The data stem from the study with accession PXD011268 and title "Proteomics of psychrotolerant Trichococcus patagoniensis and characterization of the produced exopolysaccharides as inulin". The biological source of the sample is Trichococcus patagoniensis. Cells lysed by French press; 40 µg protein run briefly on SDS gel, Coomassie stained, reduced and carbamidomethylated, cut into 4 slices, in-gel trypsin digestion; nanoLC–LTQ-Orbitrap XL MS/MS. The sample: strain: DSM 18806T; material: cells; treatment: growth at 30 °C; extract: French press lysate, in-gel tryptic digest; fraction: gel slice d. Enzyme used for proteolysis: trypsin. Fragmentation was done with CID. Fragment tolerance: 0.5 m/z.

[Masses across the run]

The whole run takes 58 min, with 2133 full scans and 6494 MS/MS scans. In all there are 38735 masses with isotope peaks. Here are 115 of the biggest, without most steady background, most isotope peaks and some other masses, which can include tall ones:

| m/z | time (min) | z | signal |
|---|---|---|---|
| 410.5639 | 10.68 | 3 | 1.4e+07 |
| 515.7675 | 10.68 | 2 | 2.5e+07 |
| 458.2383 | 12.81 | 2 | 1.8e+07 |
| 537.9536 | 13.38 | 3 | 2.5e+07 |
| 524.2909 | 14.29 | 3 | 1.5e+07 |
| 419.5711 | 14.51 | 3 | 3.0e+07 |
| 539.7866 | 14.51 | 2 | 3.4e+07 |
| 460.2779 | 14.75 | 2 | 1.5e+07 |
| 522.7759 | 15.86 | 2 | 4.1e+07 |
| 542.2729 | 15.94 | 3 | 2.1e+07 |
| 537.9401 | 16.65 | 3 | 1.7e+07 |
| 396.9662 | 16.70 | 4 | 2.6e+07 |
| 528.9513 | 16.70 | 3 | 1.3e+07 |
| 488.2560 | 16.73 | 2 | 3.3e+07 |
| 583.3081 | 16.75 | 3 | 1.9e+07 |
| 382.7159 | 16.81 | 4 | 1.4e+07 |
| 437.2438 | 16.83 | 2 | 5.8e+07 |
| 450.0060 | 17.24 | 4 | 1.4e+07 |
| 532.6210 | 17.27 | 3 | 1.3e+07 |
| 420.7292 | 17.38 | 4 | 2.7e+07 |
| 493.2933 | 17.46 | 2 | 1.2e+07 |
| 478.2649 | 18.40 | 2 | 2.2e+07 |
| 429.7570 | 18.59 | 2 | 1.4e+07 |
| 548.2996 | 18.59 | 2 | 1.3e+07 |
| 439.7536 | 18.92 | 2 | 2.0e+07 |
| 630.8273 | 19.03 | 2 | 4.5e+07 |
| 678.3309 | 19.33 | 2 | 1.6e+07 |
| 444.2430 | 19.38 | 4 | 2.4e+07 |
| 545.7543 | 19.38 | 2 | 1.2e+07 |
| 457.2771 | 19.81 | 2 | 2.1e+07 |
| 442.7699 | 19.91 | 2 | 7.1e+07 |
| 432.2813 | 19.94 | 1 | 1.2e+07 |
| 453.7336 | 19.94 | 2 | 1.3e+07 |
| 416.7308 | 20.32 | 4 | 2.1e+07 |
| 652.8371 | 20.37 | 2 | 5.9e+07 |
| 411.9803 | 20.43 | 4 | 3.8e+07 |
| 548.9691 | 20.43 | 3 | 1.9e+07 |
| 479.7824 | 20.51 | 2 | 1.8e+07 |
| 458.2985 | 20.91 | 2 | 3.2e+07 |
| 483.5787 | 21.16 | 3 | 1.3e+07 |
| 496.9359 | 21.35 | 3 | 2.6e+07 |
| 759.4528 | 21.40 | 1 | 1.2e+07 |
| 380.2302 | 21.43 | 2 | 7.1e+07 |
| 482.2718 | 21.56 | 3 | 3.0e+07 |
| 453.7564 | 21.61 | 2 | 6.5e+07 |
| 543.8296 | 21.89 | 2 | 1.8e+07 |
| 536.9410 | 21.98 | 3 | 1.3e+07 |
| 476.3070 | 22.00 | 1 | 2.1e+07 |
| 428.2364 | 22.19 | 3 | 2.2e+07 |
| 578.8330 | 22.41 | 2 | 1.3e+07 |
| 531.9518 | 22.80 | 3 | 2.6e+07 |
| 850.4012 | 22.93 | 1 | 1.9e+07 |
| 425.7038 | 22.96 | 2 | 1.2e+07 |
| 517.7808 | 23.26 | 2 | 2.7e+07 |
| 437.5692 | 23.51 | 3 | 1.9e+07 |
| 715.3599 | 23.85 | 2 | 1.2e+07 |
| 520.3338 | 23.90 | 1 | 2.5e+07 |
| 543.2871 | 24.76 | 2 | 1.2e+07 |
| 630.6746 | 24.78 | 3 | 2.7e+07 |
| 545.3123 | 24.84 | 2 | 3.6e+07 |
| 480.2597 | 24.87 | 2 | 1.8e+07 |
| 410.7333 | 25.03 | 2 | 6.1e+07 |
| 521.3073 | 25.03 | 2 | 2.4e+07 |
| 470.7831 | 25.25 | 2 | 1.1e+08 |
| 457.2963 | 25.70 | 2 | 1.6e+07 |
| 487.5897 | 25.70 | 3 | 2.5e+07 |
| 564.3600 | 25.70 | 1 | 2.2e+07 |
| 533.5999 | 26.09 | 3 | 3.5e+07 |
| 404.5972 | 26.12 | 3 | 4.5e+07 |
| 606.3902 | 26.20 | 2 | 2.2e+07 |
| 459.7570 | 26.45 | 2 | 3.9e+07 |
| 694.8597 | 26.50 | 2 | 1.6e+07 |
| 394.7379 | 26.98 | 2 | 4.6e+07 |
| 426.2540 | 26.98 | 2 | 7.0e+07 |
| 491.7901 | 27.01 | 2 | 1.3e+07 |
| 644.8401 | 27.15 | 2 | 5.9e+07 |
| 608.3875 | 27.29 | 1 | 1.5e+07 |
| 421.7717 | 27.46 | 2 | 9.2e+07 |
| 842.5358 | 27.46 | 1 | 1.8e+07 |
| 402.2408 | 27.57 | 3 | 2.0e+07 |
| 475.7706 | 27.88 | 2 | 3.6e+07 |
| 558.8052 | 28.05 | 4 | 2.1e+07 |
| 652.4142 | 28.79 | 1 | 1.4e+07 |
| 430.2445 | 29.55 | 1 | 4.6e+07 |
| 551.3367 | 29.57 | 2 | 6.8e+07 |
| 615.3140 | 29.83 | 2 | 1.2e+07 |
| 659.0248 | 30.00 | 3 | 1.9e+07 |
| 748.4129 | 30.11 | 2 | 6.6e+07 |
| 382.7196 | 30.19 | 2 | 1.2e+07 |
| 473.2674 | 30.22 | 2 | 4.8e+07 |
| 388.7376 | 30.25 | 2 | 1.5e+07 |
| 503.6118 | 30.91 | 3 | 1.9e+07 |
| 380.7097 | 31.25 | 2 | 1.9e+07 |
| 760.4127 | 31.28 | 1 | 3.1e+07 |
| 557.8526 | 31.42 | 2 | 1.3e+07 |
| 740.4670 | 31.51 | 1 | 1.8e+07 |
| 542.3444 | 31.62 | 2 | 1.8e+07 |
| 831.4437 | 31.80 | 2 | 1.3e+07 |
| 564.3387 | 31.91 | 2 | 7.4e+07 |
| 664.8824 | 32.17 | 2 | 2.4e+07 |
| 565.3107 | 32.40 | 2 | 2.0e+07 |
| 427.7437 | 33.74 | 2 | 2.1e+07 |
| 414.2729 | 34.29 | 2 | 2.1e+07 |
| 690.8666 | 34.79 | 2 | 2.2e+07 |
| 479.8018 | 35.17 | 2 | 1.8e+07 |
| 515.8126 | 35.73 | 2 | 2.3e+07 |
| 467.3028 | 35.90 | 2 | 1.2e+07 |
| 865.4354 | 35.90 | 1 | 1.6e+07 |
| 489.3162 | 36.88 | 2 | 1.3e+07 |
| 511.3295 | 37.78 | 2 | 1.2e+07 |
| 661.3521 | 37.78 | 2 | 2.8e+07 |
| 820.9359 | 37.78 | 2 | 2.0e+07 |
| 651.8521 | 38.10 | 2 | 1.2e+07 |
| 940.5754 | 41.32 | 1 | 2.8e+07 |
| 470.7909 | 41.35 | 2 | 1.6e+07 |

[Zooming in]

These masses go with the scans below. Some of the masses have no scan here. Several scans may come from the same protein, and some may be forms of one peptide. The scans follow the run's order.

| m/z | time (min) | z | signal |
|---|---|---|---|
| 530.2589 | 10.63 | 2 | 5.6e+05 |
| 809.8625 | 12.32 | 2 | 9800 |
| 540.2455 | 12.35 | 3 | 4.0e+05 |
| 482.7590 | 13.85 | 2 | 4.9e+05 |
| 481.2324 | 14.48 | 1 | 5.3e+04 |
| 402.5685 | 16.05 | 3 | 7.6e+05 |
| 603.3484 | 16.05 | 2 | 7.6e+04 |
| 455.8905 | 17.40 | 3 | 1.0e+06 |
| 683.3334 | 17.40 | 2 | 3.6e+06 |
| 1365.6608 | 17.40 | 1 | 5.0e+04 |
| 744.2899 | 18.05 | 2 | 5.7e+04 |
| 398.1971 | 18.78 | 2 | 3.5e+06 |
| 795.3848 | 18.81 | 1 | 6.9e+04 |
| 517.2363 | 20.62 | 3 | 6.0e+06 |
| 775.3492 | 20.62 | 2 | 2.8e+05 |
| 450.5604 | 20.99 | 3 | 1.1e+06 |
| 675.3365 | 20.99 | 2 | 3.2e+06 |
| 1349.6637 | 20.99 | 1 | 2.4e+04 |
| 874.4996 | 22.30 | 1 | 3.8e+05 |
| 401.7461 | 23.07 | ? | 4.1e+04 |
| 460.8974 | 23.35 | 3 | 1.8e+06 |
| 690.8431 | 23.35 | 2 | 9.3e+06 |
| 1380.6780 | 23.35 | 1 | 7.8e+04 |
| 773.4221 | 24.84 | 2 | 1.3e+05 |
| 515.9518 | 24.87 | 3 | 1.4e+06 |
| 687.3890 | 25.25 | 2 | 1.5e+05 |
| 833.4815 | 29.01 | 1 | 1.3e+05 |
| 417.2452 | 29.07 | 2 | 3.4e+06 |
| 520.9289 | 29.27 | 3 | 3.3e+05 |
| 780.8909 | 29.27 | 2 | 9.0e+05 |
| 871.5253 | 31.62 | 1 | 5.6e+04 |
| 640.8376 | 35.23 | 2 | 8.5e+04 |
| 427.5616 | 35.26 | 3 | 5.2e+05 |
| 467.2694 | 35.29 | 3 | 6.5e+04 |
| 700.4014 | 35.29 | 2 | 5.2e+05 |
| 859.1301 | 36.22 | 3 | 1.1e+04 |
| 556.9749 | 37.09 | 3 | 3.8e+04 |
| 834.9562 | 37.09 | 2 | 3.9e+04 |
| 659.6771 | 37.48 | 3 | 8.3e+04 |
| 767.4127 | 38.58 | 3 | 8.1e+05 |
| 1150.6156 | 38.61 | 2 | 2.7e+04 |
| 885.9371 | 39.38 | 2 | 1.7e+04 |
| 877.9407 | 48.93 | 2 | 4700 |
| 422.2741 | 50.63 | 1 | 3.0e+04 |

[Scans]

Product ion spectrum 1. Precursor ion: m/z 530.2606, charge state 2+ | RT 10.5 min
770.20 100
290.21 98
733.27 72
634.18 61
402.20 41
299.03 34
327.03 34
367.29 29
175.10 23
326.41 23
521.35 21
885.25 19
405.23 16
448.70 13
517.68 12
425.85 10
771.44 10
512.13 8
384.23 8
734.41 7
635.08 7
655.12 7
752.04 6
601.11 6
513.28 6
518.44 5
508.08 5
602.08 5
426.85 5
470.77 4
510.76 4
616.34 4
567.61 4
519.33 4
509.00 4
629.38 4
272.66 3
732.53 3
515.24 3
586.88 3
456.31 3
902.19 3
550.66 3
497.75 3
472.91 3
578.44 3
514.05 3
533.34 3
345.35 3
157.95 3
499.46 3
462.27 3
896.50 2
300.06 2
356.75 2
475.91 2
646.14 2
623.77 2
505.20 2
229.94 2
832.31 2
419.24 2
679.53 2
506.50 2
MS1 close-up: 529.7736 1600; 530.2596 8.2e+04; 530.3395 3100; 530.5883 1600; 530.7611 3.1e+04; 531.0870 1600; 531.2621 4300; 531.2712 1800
Peptide call: YYVTKDDR
Reliability: near certain, 99%
Annotation: 157.95 (y1-NH3) | 175.10 (y1) | 290.21 (y2) | 299.03 (a2) | 327.03 (b2) | 367.29 (y6++) | 405.23 (y3) | 425.85 (b3) | 448.70 (y7++) | 515.24 (y4-H2O) | 521.35 (precursor-H2O++) | 634.18 (y5) | 635.08 (y5 M+1) | 655.12 (b5) | 733.27 (y6) | 734.41 (y6 M+1) | 770.20 (b6) | 885.25 (b7)

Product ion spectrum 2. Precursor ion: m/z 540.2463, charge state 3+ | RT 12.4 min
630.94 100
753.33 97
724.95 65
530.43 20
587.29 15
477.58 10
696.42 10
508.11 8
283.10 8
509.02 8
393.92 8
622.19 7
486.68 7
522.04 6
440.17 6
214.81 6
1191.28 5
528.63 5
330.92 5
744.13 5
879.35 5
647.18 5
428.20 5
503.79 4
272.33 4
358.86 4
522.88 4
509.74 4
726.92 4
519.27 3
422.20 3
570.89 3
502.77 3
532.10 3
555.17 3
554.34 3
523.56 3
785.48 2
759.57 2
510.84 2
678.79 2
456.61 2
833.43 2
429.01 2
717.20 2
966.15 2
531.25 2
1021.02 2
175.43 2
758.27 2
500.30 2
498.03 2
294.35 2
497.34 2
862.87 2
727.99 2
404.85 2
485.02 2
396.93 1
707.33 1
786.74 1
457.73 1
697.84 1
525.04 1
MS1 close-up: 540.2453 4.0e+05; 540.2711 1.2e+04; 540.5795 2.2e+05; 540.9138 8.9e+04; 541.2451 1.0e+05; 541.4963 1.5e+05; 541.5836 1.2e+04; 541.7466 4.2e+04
Peptide call: LGGMSNSGEGGEDPRR
Reliability: near certain, 99%
Annotation: 428.20 (y3) | 477.58 (y9-H2O++ or y14-H2O+++) | 486.68 (y9++) | 530.43 (y10++) | 587.29 (y11++ or b13-H2O++) | 630.94 (y12++) | 647.18 (b7) | 696.42 (y13++) | 724.95 (y14++) | 753.33 (y15++) | 833.43 (b9) | 1191.28 (b13)

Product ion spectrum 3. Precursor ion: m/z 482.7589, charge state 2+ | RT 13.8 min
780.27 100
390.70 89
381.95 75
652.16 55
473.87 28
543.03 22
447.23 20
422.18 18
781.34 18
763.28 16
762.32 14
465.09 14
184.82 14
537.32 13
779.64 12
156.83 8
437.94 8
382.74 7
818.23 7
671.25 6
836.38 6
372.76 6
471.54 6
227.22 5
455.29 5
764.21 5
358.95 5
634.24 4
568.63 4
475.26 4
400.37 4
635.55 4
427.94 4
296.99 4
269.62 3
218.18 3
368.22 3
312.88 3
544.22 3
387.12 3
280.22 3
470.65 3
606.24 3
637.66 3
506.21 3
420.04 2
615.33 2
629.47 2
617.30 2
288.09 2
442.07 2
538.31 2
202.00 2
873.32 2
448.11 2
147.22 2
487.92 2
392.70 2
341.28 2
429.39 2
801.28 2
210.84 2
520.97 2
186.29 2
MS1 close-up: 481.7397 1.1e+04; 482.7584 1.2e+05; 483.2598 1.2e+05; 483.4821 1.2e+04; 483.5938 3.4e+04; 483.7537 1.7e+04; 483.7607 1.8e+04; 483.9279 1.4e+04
Peptide call: ALQDDKFK
Reliability: near certain, 99%
Annotation: 184.82 (b2) | 390.70 (y6++) | 422.18 (y3) | 447.23 (y7++) | 473.87 (precursor-H2O++) | 537.32 (y4) | 538.31 (y4 M+1) | 543.03 (b5) | 544.22 (b5 M+1) | 634.24 (y5-H2O) | 652.16 (y5) | 671.25 (b6) | 762.32 (y6-H2O) | 763.28 (y6-NH3) | 764.21 (y6-NH3 M+1) | 780.27 (y6) | 781.34 (y6 M+1) | 801.28 (b7-NH3) | 818.23 (b7)

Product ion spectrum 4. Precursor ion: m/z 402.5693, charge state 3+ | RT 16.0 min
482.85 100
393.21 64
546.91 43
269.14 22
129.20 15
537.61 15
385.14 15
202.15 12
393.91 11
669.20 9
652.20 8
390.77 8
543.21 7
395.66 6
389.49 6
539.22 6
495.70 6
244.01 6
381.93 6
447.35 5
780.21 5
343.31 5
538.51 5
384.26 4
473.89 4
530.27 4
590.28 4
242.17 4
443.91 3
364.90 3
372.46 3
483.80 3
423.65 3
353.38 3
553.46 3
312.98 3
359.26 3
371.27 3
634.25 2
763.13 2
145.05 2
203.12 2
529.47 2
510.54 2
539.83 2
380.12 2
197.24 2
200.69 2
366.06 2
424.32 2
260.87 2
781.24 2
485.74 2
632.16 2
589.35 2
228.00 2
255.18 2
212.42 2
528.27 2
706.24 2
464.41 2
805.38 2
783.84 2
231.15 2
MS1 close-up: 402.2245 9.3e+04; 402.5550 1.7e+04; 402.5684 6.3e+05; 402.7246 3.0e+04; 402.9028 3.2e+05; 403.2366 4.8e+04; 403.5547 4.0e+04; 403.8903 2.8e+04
Against scan 3, this peptide measures about 241.18 Da heavier. Shared peaks include scan 3's y5, y6 and y6++.
Peptide call: IKALQDDKFK
Reliability: near certain, 99%
Annotation: 242.17 (b2) | 312.98 (b3) | 390.77 (y6++) | 393.21 (b7++) | 482.85 (y8++) | 530.27 (b9++) | 546.91 (y9++) | 652.20 (y5) | 669.20 (b6) | 780.21 (y6) | 781.24 (y6 M+1)

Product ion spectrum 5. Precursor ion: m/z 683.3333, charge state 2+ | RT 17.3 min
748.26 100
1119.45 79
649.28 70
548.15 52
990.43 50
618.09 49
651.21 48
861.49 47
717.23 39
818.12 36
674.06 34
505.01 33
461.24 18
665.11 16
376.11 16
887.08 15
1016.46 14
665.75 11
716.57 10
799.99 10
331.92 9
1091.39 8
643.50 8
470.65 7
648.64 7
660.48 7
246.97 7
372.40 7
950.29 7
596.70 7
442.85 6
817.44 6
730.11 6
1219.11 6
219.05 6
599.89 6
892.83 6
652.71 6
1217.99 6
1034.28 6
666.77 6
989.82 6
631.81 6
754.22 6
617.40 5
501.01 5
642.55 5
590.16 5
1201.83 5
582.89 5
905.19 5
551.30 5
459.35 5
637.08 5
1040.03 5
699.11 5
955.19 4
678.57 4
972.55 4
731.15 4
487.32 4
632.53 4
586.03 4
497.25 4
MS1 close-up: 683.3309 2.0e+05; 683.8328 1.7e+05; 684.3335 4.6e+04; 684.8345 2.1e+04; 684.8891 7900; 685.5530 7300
Peptide call: M[+15.9949]VEEIVTSEGQK
Reliability: near certain, 99%
Annotation: 219.05 (a2) | 246.97 (b2) | 331.92 (y3) | 376.11 (b3) | 461.24 (y4) | 505.01 (b4) | 548.15 (y5) | 590.16 (a5) | 618.09 (b5) | 649.28 (y6) | 674.06 (precursor-H2O++) | 699.11 (b6-H2O) | 717.23 (b6) | 748.26 (y7) | 818.12 (b7) | 861.49 (y8) | 887.08 (b8-H2O) | 905.19 (b8) | 990.43 (y9) | 1016.46 (b9-H2O) | 1034.28 (b9) | 1091.39 (b10) | 1119.45 (y10)

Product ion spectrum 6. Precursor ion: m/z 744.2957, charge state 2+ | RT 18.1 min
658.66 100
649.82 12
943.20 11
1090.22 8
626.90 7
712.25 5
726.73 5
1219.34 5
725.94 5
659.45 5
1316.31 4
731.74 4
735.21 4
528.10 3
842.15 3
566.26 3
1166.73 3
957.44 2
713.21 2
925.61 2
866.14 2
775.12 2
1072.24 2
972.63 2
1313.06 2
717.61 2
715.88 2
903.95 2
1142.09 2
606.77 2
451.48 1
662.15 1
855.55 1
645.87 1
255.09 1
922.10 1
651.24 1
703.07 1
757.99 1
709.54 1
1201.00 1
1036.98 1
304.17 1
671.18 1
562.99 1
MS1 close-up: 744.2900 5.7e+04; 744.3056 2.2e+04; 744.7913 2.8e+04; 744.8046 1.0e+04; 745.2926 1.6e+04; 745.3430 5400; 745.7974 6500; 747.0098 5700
Peptide call: GNPEM[+15.9949]TEM[+15.9949]DFER
Reliability: near certain, 99%
Annotation: 528.10 (b5-NH3) | 566.26 (y4) | 649.82 (y10-H2O++) | 658.66 (y10++) | 735.21 (precursor-H2O++) | 775.12 (b7) | 842.15 (y6) | 943.20 (y7) | 1090.22 (y8) | 1219.34 (y9) | 1316.31 (y10)

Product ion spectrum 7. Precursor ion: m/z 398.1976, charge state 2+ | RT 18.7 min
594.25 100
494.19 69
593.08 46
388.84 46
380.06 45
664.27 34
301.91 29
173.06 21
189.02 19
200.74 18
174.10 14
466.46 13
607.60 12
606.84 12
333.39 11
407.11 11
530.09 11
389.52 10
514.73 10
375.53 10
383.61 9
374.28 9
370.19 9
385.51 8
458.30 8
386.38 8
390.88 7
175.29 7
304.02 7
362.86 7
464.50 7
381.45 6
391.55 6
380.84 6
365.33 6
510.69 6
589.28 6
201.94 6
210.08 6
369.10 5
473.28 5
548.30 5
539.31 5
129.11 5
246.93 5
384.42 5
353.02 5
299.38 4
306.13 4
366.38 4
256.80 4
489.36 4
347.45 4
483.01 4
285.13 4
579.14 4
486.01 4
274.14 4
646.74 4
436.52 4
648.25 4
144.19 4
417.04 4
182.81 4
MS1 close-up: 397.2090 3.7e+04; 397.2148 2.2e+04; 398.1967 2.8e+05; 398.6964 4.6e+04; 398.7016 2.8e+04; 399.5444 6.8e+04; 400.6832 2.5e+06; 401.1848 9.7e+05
Peptide call: MGISTMR
Reliability: near certain, 99%
Annotation: 189.02 (b2) | 274.14 (a3) | 301.91 (b3) | 306.13 (y2) | 388.84 (precursor-H2O++) | 407.11 (y3) | 494.19 (y4) | 589.28 (y5-H2O) | 664.27 (y6)

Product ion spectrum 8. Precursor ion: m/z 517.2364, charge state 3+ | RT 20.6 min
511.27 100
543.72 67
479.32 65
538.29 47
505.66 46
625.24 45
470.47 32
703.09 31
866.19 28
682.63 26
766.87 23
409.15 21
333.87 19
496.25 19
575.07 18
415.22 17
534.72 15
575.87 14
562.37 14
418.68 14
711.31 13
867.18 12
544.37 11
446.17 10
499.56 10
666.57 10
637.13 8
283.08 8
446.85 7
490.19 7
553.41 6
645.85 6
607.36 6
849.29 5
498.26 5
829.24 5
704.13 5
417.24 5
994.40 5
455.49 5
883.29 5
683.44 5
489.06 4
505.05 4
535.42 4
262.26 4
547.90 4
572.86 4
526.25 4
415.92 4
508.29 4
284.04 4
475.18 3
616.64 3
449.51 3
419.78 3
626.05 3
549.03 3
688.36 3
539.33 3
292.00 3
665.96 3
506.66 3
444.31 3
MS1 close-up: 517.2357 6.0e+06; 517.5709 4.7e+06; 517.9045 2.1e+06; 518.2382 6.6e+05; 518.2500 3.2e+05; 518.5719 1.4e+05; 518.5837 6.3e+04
Peptide call: QGDYEQYKEFSR
Reliability: near certain, 99%
Annotation: 262.26 (y2) | 283.08 (b3-H2O) | 333.87 (y5++) | 409.15 (y3) | 415.22 (y6++) | 446.17 (b4-H2O) | 470.47 (y7-H2O++) | 479.32 (y7++) | 511.27 (precursor-H2O+++) | 534.72 (y8-H2O++) | 538.29 (y4) | 539.33 (y4 M+1) | 543.72 (y8++) | 562.37 (b9-H2O++) | 575.07 (b5-H2O) | 625.24 (y9++) | 666.57 (y5) | 682.63 (y10++) | 688.36 (b11++) | 711.31 (y11++)

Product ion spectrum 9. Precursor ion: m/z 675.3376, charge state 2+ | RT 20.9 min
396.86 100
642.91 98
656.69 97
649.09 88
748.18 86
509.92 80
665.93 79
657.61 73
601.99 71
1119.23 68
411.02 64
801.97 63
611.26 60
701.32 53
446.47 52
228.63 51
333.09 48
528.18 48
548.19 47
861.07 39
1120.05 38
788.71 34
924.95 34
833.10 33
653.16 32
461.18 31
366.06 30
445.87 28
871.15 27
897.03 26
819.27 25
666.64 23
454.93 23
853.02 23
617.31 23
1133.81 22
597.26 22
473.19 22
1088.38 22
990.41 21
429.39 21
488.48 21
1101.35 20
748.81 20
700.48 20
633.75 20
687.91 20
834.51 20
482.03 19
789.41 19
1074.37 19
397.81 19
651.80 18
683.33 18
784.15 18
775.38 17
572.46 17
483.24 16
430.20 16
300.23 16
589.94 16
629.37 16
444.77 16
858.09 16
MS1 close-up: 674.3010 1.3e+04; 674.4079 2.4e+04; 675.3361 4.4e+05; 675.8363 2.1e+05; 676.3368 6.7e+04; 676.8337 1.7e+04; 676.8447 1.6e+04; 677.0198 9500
Against scan 5, this peptide measures about 15.99 Da lighter. Shared peaks include scan 5's y4, y5, y6, y7, y8, y9 and y10. Moved by the same mass: that scan's b5 to 601.99, b6 to 701.32.
Peptide call: MVEEIVTSEGQK
Reliability: near certain, 99%
Annotation: 461.18 (y4) | 548.19 (y5) | 601.99 (b5) | 649.09 (y6) | 665.93 (precursor-H2O++) | 701.32 (b6) | 748.18 (y7) | 784.15 (b7-H2O) | 861.07 (y8) | 871.15 (b8-H2O) | 990.41 (y9) | 1101.35 (y10-H2O) | 1119.23 (y10) | 1120.05 (y10 M+1)

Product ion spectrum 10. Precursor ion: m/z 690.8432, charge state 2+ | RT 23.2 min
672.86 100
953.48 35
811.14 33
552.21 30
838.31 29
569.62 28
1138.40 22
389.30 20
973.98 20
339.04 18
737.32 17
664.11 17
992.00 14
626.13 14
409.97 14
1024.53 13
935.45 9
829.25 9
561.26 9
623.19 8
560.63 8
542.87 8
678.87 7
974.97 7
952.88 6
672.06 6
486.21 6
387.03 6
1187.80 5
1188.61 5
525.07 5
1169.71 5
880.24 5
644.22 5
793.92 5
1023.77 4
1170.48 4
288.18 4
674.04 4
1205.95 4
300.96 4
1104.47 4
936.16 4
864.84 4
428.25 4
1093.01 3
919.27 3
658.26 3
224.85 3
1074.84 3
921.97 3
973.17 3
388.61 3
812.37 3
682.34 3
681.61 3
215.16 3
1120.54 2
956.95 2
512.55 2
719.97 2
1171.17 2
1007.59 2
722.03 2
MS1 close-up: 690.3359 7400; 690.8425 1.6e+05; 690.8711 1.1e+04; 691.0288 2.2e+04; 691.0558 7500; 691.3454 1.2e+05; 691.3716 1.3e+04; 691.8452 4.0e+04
Peptide call: EINADTNAYTLR
Reliability: near certain, 99%
Annotation: 215.16 (a2) | 288.18 (y2) | 339.04 (b3-H2O) | 389.30 (y3) | 409.97 (b4-H2O) | 428.25 (b4) | 525.07 (b5-H2O) | 552.21 (y4) | 560.63 (y10-H2O++) | 569.62 (y10++) | 623.19 (y5) | 626.13 (b6-H2O or y11++) | 644.22 (b6) | 737.32 (y6) | 811.14 (b8-H2O) | 829.25 (b8) | 838.31 (y7) | 935.45 (y8-H2O) | 953.48 (y8) | 1024.53 (y9) | 1120.54 (y10-H2O) | 1138.40 (y10)

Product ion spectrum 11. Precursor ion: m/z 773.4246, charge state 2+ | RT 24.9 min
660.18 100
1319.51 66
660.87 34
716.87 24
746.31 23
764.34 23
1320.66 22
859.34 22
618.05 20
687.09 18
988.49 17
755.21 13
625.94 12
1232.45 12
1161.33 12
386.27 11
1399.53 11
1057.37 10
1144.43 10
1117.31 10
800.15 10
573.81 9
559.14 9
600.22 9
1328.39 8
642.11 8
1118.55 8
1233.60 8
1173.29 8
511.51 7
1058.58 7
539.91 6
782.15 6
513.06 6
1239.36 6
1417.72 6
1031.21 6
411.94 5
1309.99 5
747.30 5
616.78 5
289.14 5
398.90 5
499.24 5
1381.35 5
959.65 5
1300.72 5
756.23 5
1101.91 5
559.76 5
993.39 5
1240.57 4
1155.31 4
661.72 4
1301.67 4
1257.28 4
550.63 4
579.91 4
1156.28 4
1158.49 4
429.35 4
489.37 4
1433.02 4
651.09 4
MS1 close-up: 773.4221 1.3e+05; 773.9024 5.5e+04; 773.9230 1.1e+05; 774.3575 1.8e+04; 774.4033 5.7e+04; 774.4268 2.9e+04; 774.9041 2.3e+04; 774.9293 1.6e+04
Peptide call: IISDEEIKETVAAK
Reliability: near certain, 99%
Annotation: 289.14 (y3) | 559.14 (y10++) | 600.22 (y6-H2O) | 616.78 (y11++) | 618.05 (y6) | 660.18 (y12++) | 687.09 (b6) | 716.87 (y13++) | 746.31 (y7) | 747.30 (y7 M+1) | 764.34 (precursor-H2O++) | 782.15 (b7-H2O) | 800.15 (b7) | 859.34 (y8) | 988.49 (y9) | 1057.37 (b9) | 1117.31 (y10) | 1158.49 (b10) | 1232.45 (y11) | 1233.60 (y11 M+1) | 1319.51 (y12) | 1320.66 (y12 M+1) | 1328.39 (b12) | 1399.53 (b13)

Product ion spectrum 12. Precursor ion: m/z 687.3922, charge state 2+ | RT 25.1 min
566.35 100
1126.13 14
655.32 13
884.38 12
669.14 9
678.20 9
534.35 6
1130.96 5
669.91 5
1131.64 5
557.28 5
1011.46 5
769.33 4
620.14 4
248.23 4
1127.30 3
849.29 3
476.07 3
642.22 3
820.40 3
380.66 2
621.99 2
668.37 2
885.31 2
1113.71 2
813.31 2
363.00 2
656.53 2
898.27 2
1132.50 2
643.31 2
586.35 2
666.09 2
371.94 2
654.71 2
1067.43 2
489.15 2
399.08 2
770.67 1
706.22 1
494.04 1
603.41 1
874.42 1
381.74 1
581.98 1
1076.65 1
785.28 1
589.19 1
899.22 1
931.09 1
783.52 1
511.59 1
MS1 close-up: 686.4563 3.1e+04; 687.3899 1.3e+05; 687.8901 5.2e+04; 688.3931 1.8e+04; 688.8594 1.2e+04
Peptide call: LEPGKM[+15.9949]LLIDTK
Reliability: near certain, 99%
Annotation: 248.23 (y2) | 476.07 (y4) | 557.28 (y10-H2O++) | 566.35 (y10++) | 655.32 (b6-NH3) | 678.20 (precursor-H2O++) | 849.29 (y7) | 1011.46 (b9) | 1131.64 (y10) | 1132.50 (y10 M+1)

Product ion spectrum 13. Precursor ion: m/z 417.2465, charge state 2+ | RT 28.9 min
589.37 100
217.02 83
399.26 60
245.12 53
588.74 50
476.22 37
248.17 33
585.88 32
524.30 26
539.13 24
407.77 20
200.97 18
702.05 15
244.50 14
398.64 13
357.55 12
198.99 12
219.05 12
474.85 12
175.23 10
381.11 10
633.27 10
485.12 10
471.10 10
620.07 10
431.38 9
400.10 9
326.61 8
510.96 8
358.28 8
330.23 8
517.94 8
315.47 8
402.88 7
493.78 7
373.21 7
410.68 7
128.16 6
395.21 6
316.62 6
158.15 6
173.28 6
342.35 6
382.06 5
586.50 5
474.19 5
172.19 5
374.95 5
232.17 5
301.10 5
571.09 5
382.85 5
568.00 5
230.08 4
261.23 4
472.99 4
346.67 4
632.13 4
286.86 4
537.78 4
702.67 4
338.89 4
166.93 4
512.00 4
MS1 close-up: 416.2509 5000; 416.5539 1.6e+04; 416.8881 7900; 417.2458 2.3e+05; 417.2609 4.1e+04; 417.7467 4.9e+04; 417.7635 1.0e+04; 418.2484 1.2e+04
Relative to scan 12, this peptide measures about 540.29 Da lighter. Shared peaks include that scan's y2 and y4. Moved by the same mass: that scan's b9 to 471.10 (b4 here).
Peptide call: MLLIDTK
Reliability: near certain, 98%
Annotation: 217.02 (a2) | 245.12 (b2) | 248.17 (y2) | 330.23 (a3) | 358.28 (b3) | 471.10 (b4) | 476.22 (y4) | 589.37 (y5)

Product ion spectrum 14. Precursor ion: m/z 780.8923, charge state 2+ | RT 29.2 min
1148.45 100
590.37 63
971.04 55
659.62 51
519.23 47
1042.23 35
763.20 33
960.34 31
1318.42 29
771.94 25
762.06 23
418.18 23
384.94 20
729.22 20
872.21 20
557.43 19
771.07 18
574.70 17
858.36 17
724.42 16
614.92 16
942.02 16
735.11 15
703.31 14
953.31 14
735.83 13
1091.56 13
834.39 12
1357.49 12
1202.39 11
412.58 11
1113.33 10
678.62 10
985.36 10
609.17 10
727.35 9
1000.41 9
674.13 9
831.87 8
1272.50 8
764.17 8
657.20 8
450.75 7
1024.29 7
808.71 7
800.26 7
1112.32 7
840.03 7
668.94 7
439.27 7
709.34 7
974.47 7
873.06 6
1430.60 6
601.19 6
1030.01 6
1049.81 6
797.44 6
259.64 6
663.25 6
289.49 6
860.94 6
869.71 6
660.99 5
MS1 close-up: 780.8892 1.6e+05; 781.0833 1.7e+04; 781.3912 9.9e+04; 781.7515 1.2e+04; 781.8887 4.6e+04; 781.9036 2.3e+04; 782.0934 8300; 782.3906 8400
Peptide call: IEGIGMQEIATENR
Reliability: near certain, 99%
Annotation: 418.18 (y3) | 519.23 (y4) | 574.70 (y10++) | 590.37 (y5) | 601.19 (b6) | 659.62 (y12++) | 703.31 (y6) | 724.42 (y13++) | 729.22 (b7) | 771.94 (precursor-H2O++) | 858.36 (b8) | 953.31 (b9-H2O) | 960.34 (y8) | 1024.29 (b10-H2O) | 1042.23 (b10) | 1091.56 (y9) | 1148.45 (y10) | 1272.50 (b12) | 1318.42 (y12) | 1430.60 (y13-NH3)

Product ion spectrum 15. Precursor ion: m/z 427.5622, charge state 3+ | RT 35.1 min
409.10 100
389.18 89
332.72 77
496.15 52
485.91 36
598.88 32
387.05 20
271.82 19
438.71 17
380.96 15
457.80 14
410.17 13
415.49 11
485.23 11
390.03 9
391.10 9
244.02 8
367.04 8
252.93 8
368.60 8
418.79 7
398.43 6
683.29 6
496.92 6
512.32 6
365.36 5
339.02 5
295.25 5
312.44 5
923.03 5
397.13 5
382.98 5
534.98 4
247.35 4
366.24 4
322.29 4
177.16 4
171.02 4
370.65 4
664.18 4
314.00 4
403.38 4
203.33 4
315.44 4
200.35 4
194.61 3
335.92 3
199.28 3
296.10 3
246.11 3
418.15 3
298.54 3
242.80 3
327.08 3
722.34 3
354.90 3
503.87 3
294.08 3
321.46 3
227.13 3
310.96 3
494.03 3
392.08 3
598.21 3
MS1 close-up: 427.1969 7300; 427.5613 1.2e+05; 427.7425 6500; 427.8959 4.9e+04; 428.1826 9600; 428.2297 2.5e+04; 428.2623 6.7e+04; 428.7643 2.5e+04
Peptide call: EC[+57.0215]DVLGIHLPK
Reliability: near certain, 99%
Annotation: 244.02 (y2) | 332.72 (y6++) | 380.96 (y7-NH3++) | 387.05 (b3-H2O) | 389.18 (y7++) | 438.71 (y8++) | 496.15 (y9++)

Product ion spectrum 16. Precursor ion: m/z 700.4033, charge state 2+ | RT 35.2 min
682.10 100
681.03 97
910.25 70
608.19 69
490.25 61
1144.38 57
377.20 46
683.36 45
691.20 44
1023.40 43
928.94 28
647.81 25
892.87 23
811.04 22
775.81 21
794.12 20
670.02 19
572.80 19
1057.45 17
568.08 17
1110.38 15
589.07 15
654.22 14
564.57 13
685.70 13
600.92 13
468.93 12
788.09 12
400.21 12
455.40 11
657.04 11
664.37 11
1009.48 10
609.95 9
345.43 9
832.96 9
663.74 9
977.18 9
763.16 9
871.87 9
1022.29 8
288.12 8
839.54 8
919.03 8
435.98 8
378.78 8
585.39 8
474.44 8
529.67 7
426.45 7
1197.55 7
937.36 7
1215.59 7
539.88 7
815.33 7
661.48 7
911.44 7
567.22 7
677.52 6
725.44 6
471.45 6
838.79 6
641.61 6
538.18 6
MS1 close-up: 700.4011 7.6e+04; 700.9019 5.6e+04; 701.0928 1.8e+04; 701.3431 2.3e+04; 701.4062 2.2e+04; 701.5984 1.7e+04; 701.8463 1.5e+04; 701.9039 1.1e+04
Peptide call: AIASGANILVLSDR
Reliability: near certain, 99%
Annotation: 377.20 (y3) | 400.21 (b5) | 490.25 (y4) | 567.22 (b7-H2O) | 568.08 (b7-NH3) | 572.80 (y11++) | 589.07 (y5) | 608.19 (y12++) | 681.03 (b8-NH3) | 691.20 (precursor-H2O++) | 794.12 (b9-NH3) | 811.04 (b9) | 815.33 (y7) | 910.25 (b10) | 1023.40 (b11) | 1057.45 (y10) | 1110.38 (b12) | 1144.38 (y11) | 1215.59 (y12)

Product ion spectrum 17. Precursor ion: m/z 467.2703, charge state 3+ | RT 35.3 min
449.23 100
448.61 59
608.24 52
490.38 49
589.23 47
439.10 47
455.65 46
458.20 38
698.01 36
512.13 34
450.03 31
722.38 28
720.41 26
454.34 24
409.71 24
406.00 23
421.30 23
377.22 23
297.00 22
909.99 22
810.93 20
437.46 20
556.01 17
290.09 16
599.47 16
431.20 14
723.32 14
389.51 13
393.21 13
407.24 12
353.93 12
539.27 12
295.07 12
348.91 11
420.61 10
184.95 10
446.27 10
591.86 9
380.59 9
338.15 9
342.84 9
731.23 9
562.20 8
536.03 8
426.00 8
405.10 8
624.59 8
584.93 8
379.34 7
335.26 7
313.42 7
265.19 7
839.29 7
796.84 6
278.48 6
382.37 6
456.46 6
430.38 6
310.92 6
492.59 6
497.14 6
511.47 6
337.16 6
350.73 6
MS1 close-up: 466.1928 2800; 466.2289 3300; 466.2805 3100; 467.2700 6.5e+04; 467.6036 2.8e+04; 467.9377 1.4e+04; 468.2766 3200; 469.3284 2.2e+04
Same neutral mass as scan 16, in a different charge state and at about the same time. Recurring here: scan 16's y3, y4, y5 and y12++.
Peptide call: AIASGANILVLSDR
Reliability: near certain, 99%
Annotation: 184.95 (b2) | 290.09 (y2) | 377.22 (y3) | 455.65 (b10++) | 490.38 (y4) | 512.13 (b11++) | 556.01 (b12++) | 589.23 (y5) | 608.24 (y12++)

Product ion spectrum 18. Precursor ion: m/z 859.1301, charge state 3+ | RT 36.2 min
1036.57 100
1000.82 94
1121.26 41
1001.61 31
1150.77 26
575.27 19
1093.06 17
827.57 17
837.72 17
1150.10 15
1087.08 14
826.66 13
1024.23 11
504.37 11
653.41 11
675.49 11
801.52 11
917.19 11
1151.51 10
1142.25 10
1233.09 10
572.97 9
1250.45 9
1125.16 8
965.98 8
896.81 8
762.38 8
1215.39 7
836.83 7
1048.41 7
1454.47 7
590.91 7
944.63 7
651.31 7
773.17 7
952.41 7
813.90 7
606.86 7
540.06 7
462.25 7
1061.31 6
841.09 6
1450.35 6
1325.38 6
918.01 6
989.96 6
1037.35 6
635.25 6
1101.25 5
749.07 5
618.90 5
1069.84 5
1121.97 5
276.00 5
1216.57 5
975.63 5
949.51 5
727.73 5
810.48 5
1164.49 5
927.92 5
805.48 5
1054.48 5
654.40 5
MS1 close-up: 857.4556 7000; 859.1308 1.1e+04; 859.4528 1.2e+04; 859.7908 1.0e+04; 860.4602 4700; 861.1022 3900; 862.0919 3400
Peptide call: M[+15.9949]KDIAPAPLTATVEPEELLHQQK
Reliability: very likely, 90%
Annotation: 276.00 (b2) | 540.06 (y4) | 575.27 (b5) | 653.41 (y5) | 654.40 (y5 M+1) | 675.49 (y11++) | 727.73 (b14++) | 841.09 (b16++) | 896.81 (b17-NH3++ or b17-H2O++) | 917.19 (y16++) | 952.41 (y17++) | 1000.82 (y18++) | 1024.23 (y8) | 1036.57 (y19++) | 1054.48 (b10) | 1087.08 (b20++) | 1093.06 (y20++) | 1121.26 (y9) | 1151.51 (b21++) | 1250.45 (y10) | 1325.38 (b13) | 1454.47 (b14)

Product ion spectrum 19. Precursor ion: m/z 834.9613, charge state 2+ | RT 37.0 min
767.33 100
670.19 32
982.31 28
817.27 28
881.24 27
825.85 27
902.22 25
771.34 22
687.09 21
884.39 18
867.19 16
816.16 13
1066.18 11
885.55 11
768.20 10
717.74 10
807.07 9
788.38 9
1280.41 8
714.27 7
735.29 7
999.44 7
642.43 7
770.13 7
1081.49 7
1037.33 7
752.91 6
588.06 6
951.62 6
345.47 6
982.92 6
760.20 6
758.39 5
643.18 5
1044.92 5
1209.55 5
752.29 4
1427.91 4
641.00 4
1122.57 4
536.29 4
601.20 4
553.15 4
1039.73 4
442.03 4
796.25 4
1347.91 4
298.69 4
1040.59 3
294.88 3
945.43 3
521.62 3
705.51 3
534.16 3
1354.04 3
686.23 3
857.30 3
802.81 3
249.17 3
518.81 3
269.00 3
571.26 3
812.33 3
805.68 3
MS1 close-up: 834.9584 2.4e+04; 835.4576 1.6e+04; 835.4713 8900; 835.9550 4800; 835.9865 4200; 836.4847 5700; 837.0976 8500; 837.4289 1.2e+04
Peptide call: QLFAQVTNPPIDGIR
Reliability: near certain, 99%
Annotation: 571.26 (b5-NH3) | 588.06 (b5) | 670.19 (y6) | 687.09 (b6) | 714.27 (y13++) | 760.20 (a7) | 767.33 (y7) | 768.20 (y7 M+1) | 770.13 (b7-H2O) | 771.34 (b7-NH3 or y14++) | 788.38 (b7) | 825.85 (precursor-H2O++) | 881.24 (y8) | 884.39 (b8-H2O) | 885.55 (b8-H2O M+1) | 902.22 (b8) | 982.31 (y9) | 999.44 (b9) | 1081.49 (y10) | 1280.41 (y12)

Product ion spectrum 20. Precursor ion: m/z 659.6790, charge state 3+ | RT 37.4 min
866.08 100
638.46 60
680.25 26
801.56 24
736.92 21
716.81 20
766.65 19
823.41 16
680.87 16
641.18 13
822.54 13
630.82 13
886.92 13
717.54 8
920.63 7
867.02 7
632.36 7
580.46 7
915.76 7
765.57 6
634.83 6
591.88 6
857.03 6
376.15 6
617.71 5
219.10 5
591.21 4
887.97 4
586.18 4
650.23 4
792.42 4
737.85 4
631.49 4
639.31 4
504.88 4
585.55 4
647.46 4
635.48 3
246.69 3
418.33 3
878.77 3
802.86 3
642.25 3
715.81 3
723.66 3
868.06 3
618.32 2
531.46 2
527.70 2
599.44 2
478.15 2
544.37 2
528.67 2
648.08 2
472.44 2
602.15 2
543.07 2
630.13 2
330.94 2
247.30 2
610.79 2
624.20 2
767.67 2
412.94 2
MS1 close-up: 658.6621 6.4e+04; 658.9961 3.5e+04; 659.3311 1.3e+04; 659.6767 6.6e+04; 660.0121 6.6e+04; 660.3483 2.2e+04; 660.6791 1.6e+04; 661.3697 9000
Peptide call: M[+15.9949]VEEIVTSEGQKVLGWR
Reliability: near certain, 99%
Annotation: 418.33 (y3) | 531.46 (y4) | 630.82 (y5 or y11++) | 680.87 (y12++) | 717.54 (b6) | 736.92 (y13++) | 801.56 (y14++ or b7-NH3) | 866.08 (y15++) | 886.92 (y7) | 887.97 (y7 M+1) | 915.76 (y16++)

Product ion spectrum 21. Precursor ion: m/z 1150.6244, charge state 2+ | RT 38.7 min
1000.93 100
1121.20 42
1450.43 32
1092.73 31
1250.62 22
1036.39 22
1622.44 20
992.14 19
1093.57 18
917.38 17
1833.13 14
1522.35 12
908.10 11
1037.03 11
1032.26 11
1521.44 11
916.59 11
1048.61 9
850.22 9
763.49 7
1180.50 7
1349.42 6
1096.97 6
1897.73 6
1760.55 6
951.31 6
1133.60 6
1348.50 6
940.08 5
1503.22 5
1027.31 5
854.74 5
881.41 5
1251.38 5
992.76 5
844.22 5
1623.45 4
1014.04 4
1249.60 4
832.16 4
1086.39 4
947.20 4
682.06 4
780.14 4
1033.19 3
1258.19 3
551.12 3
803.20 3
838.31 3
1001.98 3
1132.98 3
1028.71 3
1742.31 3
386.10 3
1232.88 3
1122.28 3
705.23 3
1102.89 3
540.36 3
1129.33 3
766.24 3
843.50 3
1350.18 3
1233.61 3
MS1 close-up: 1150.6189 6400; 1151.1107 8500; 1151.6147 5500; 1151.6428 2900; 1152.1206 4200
Relative to scan 18, this peptide measures about 275.13 Da lighter. Recurring here: that scan's y9, y10, y16++, y18++, y19++ and y20++.
Peptide call: DIAPAPLTATVEPEELLHQQK
Reliability: very likely, 90%
Annotation: 766.24 (y6) | 832.16 (b9-H2O) | 850.22 (b9) | 917.38 (y16++) | 951.31 (b10) | 1000.93 (y18++) | 1032.26 (b11-H2O) | 1033.19 (b11-H2O M+1) | 1036.39 (y19++) | 1092.73 (y20++) | 1121.20 (y9) | 1122.28 (y9 M+1) | 1250.62 (y10) | 1349.42 (y11) | 1450.43 (y12) | 1521.44 (y13) | 1522.35 (y13 M+1) | 1622.44 (y14) | 1623.45 (y14 M+1) | 1760.55 (b17) | 1897.73 (b18)

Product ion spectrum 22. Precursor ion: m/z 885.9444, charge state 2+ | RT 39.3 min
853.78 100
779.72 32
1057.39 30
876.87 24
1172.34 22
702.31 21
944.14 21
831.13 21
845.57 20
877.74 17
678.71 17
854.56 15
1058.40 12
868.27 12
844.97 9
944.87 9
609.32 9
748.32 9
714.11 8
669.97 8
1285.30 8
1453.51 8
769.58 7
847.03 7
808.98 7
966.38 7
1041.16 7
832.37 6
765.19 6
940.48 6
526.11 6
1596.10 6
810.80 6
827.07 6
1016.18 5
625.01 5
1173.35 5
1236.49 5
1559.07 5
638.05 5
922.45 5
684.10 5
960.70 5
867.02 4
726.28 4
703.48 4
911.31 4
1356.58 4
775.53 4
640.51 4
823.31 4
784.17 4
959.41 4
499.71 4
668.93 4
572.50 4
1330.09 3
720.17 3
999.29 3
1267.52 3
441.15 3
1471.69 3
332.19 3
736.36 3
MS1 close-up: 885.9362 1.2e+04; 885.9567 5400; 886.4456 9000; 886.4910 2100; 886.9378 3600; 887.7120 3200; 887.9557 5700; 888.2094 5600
Peptide call: LVSDALDLLENM[+15.9949]EHR
Reliability: near certain, 99%
Annotation: 441.15 (y3) | 678.71 (y11++) | 684.10 (y5-H2O) | 702.31 (y5) | 703.48 (y5 M+1) | 714.11 (b7) | 736.36 (y12++) | 779.72 (y13++) | 831.13 (y6) | 876.87 (precursor-H2O++) | 922.45 (b9-H2O) | 940.48 (b9) | 944.14 (y7) | 1057.39 (y8) | 1058.40 (y8 M+1) | 1172.34 (y9) | 1173.35 (y9 M+1) | 1267.52 (y10-H2O) | 1285.30 (y10) | 1356.58 (y11) | 1453.51 (y12-H2O) | 1471.69 (y12)

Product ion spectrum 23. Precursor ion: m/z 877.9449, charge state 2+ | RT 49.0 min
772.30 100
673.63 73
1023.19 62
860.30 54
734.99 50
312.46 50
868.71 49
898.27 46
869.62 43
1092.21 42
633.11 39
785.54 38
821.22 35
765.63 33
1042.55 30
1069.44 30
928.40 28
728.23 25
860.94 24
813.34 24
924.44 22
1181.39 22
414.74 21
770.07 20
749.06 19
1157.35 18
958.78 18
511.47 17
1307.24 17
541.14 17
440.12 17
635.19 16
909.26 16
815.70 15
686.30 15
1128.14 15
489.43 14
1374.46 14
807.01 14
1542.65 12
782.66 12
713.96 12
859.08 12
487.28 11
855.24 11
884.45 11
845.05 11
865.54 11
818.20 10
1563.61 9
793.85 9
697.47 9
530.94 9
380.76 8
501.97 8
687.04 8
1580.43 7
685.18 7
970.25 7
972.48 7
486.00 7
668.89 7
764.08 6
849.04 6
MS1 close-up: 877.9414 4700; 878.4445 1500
Against scan 22, this peptide measures about 16.00 Da lighter. Shifted by that mass, divided by the ion's charge: scan 22's y5 to 686.30, y7 to 928.40, y12++ to 728.23.
Peptide call: LVSDALDLLENMEHR
Reliability: near certain, 99%
Annotation: 486.00 (b5) | 635.19 (y10++) | 686.30 (y5) | 728.23 (y12++) | 772.30 (y13++) | 821.22 (y14++) | 868.71 (precursor-H2O++) | 928.40 (y7) | 1069.44 (b10) | 1542.65 (y13) | 1563.61 (b14-NH3)

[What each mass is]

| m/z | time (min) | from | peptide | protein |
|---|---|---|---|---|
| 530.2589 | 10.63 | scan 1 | YYVTKDDR | Glutamate synthase (NADH) large subunit (A0A2T5IMV9) |
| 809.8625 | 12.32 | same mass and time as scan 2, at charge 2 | LGGMSNSGEGGEDPRR | Glutamate synthase (NADH) large subunit (A0A2T5IMV9) |
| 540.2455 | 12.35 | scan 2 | LGGMSNSGEGGEDPRR | Glutamate synthase (NADH) large subunit (A0A2T5IMV9) |
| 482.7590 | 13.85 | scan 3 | ALQDDKFK | Glutamate synthase (NADH) large subunit (A0A2T5IMV9) |
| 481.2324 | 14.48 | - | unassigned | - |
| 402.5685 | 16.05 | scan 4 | IKALQDDKFK | Glutamate synthase (NADH) large subunit (A0A2T5IMV9) |
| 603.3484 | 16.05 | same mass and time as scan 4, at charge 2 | IKALQDDKFK | Glutamate synthase (NADH) large subunit (A0A2T5IMV9) |
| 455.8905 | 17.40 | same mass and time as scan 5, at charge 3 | M[+15.9949]VEEIVTSEGQK | Glutamate synthase (NADH) large subunit (A0A2T5IMV9) |
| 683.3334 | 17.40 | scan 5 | M[+15.9949]VEEIVTSEGQK | Glutamate synthase (NADH) large subunit (A0A2T5IMV9) |
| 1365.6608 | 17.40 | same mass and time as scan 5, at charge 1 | M[+15.9949]VEEIVTSEGQK | Glutamate synthase (NADH) large subunit (A0A2T5IMV9) |
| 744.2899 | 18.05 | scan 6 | GNPEM[+15.9949]TEM[+15.9949]DFER | Glutamate synthase (NADH) large subunit (A0A2T5IMV9) |
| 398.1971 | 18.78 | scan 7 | MGISTMR | Glutamate synthase (NADH) large subunit (A0A2T5IMV9) |
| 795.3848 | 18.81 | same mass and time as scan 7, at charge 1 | MGISTMR | Glutamate synthase (NADH) large subunit (A0A2T5IMV9) |
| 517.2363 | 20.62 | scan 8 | QGDYEQYKEFSR | Glutamate synthase (NADH) large subunit (A0A2T5IMV9) |
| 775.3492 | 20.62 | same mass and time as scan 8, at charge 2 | QGDYEQYKEFSR | Glutamate synthase (NADH) large subunit (A0A2T5IMV9) |
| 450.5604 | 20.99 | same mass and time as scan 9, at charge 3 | MVEEIVTSEGQK | Glutamate synthase (NADH) large subunit (A0A2T5IMV9) |
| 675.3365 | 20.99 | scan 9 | MVEEIVTSEGQK | Glutamate synthase (NADH) large subunit (A0A2T5IMV9) |
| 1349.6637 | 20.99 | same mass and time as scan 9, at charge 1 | MVEEIVTSEGQK | Glutamate synthase (NADH) large subunit (A0A2T5IMV9) |
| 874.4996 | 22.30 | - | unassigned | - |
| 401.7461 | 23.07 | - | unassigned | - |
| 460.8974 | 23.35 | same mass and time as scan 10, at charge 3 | EINADTNAYTLR | Glutamate synthase (NADH) large subunit (A0A2T5IMV9) |
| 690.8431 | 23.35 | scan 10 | EINADTNAYTLR | Glutamate synthase (NADH) large subunit (A0A2T5IMV9) |
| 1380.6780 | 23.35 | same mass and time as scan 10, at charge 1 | EINADTNAYTLR | Glutamate synthase (NADH) large subunit (A0A2T5IMV9) |
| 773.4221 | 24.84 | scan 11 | IISDEEIKETVAAK | Glutamate synthase (NADH) large subunit (A0A2T5IMV9) |
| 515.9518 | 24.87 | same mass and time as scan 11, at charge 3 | IISDEEIKETVAAK | Glutamate synthase (NADH) large subunit (A0A2T5IMV9) |
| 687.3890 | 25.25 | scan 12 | LEPGKM[+15.9949]LLIDTK | Glutamate synthase (NADH) large subunit (A0A2T5IMV9) |
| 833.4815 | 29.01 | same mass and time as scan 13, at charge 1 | MLLIDTK | Glutamate synthase (NADH) large subunit (A0A2T5IMV9) |
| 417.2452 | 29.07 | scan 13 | MLLIDTK | Glutamate synthase (NADH) large subunit (A0A2T5IMV9) |
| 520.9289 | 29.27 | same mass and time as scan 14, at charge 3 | IEGIGMQEIATENR | Glutamate synthase (NADH) large subunit (A0A2T5IMV9) |
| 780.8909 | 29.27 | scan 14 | IEGIGMQEIATENR | Glutamate synthase (NADH) large subunit (A0A2T5IMV9) |
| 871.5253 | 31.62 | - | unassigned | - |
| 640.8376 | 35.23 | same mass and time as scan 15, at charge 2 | EC[+57.0215]DVLGIHLPK | Glutamate synthase (NADH) large subunit (A0A2T5IMV9) |
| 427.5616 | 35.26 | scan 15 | EC[+57.0215]DVLGIHLPK | Glutamate synthase (NADH) large subunit (A0A2T5IMV9) |
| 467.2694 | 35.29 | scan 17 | AIASGANILVLSDR | Glutamate synthase (NADH) large subunit (A0A2T5IMV9) |
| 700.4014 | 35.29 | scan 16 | AIASGANILVLSDR | Glutamate synthase (NADH) large subunit (A0A2T5IMV9) |
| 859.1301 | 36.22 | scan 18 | M[+15.9949]KDIAPAPLTATVEPEELLHQQK | Glutamate synthase (NADH) large subunit (A0A2T5IMV9) |
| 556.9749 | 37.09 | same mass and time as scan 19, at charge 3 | QLFAQVTNPPIDGIR | Glutamate synthase (NADH) large subunit (A0A2T5IMV9) |
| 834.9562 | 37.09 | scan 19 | QLFAQVTNPPIDGIR | Glutamate synthase (NADH) large subunit (A0A2T5IMV9) |
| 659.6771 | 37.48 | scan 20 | M[+15.9949]VEEIVTSEGQKVLGWR | Glutamate synthase (NADH) large subunit (A0A2T5IMV9) |
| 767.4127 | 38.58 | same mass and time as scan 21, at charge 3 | DIAPAPLTATVEPEELLHQQK | Glutamate synthase (NADH) large subunit (A0A2T5IMV9) |
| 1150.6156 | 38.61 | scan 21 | DIAPAPLTATVEPEELLHQQK | Glutamate synthase (NADH) large subunit (A0A2T5IMV9) |
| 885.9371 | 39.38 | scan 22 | LVSDALDLLENM[+15.9949]EHR | Glutamate synthase (NADH) large subunit (A0A2T5IMV9) |
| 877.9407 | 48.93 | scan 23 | LVSDALDLLENMEHR | Glutamate synthase (NADH) large subunit (A0A2T5IMV9) |
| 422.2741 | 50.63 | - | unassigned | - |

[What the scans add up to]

- Scans 1, 2, 3, 4, 5, 6, 7, 8, 9, 10, 11, 12, 13, 14, 15, 16, 17, 18, 19, 20, 21, 22 and 23: 20 peptides of Glutamate synthase (NADH) large subunit (C8U37_10539, A0A2T5IMV9). These scans cover residues 38-52, 79-89, 113-129, 157-168, 379-386, 409-420, 424-437, 451-473, 522-536, 579-588, 619-632, 734-740, 769-782, 830-853 and 906-921 of its 1525 residues.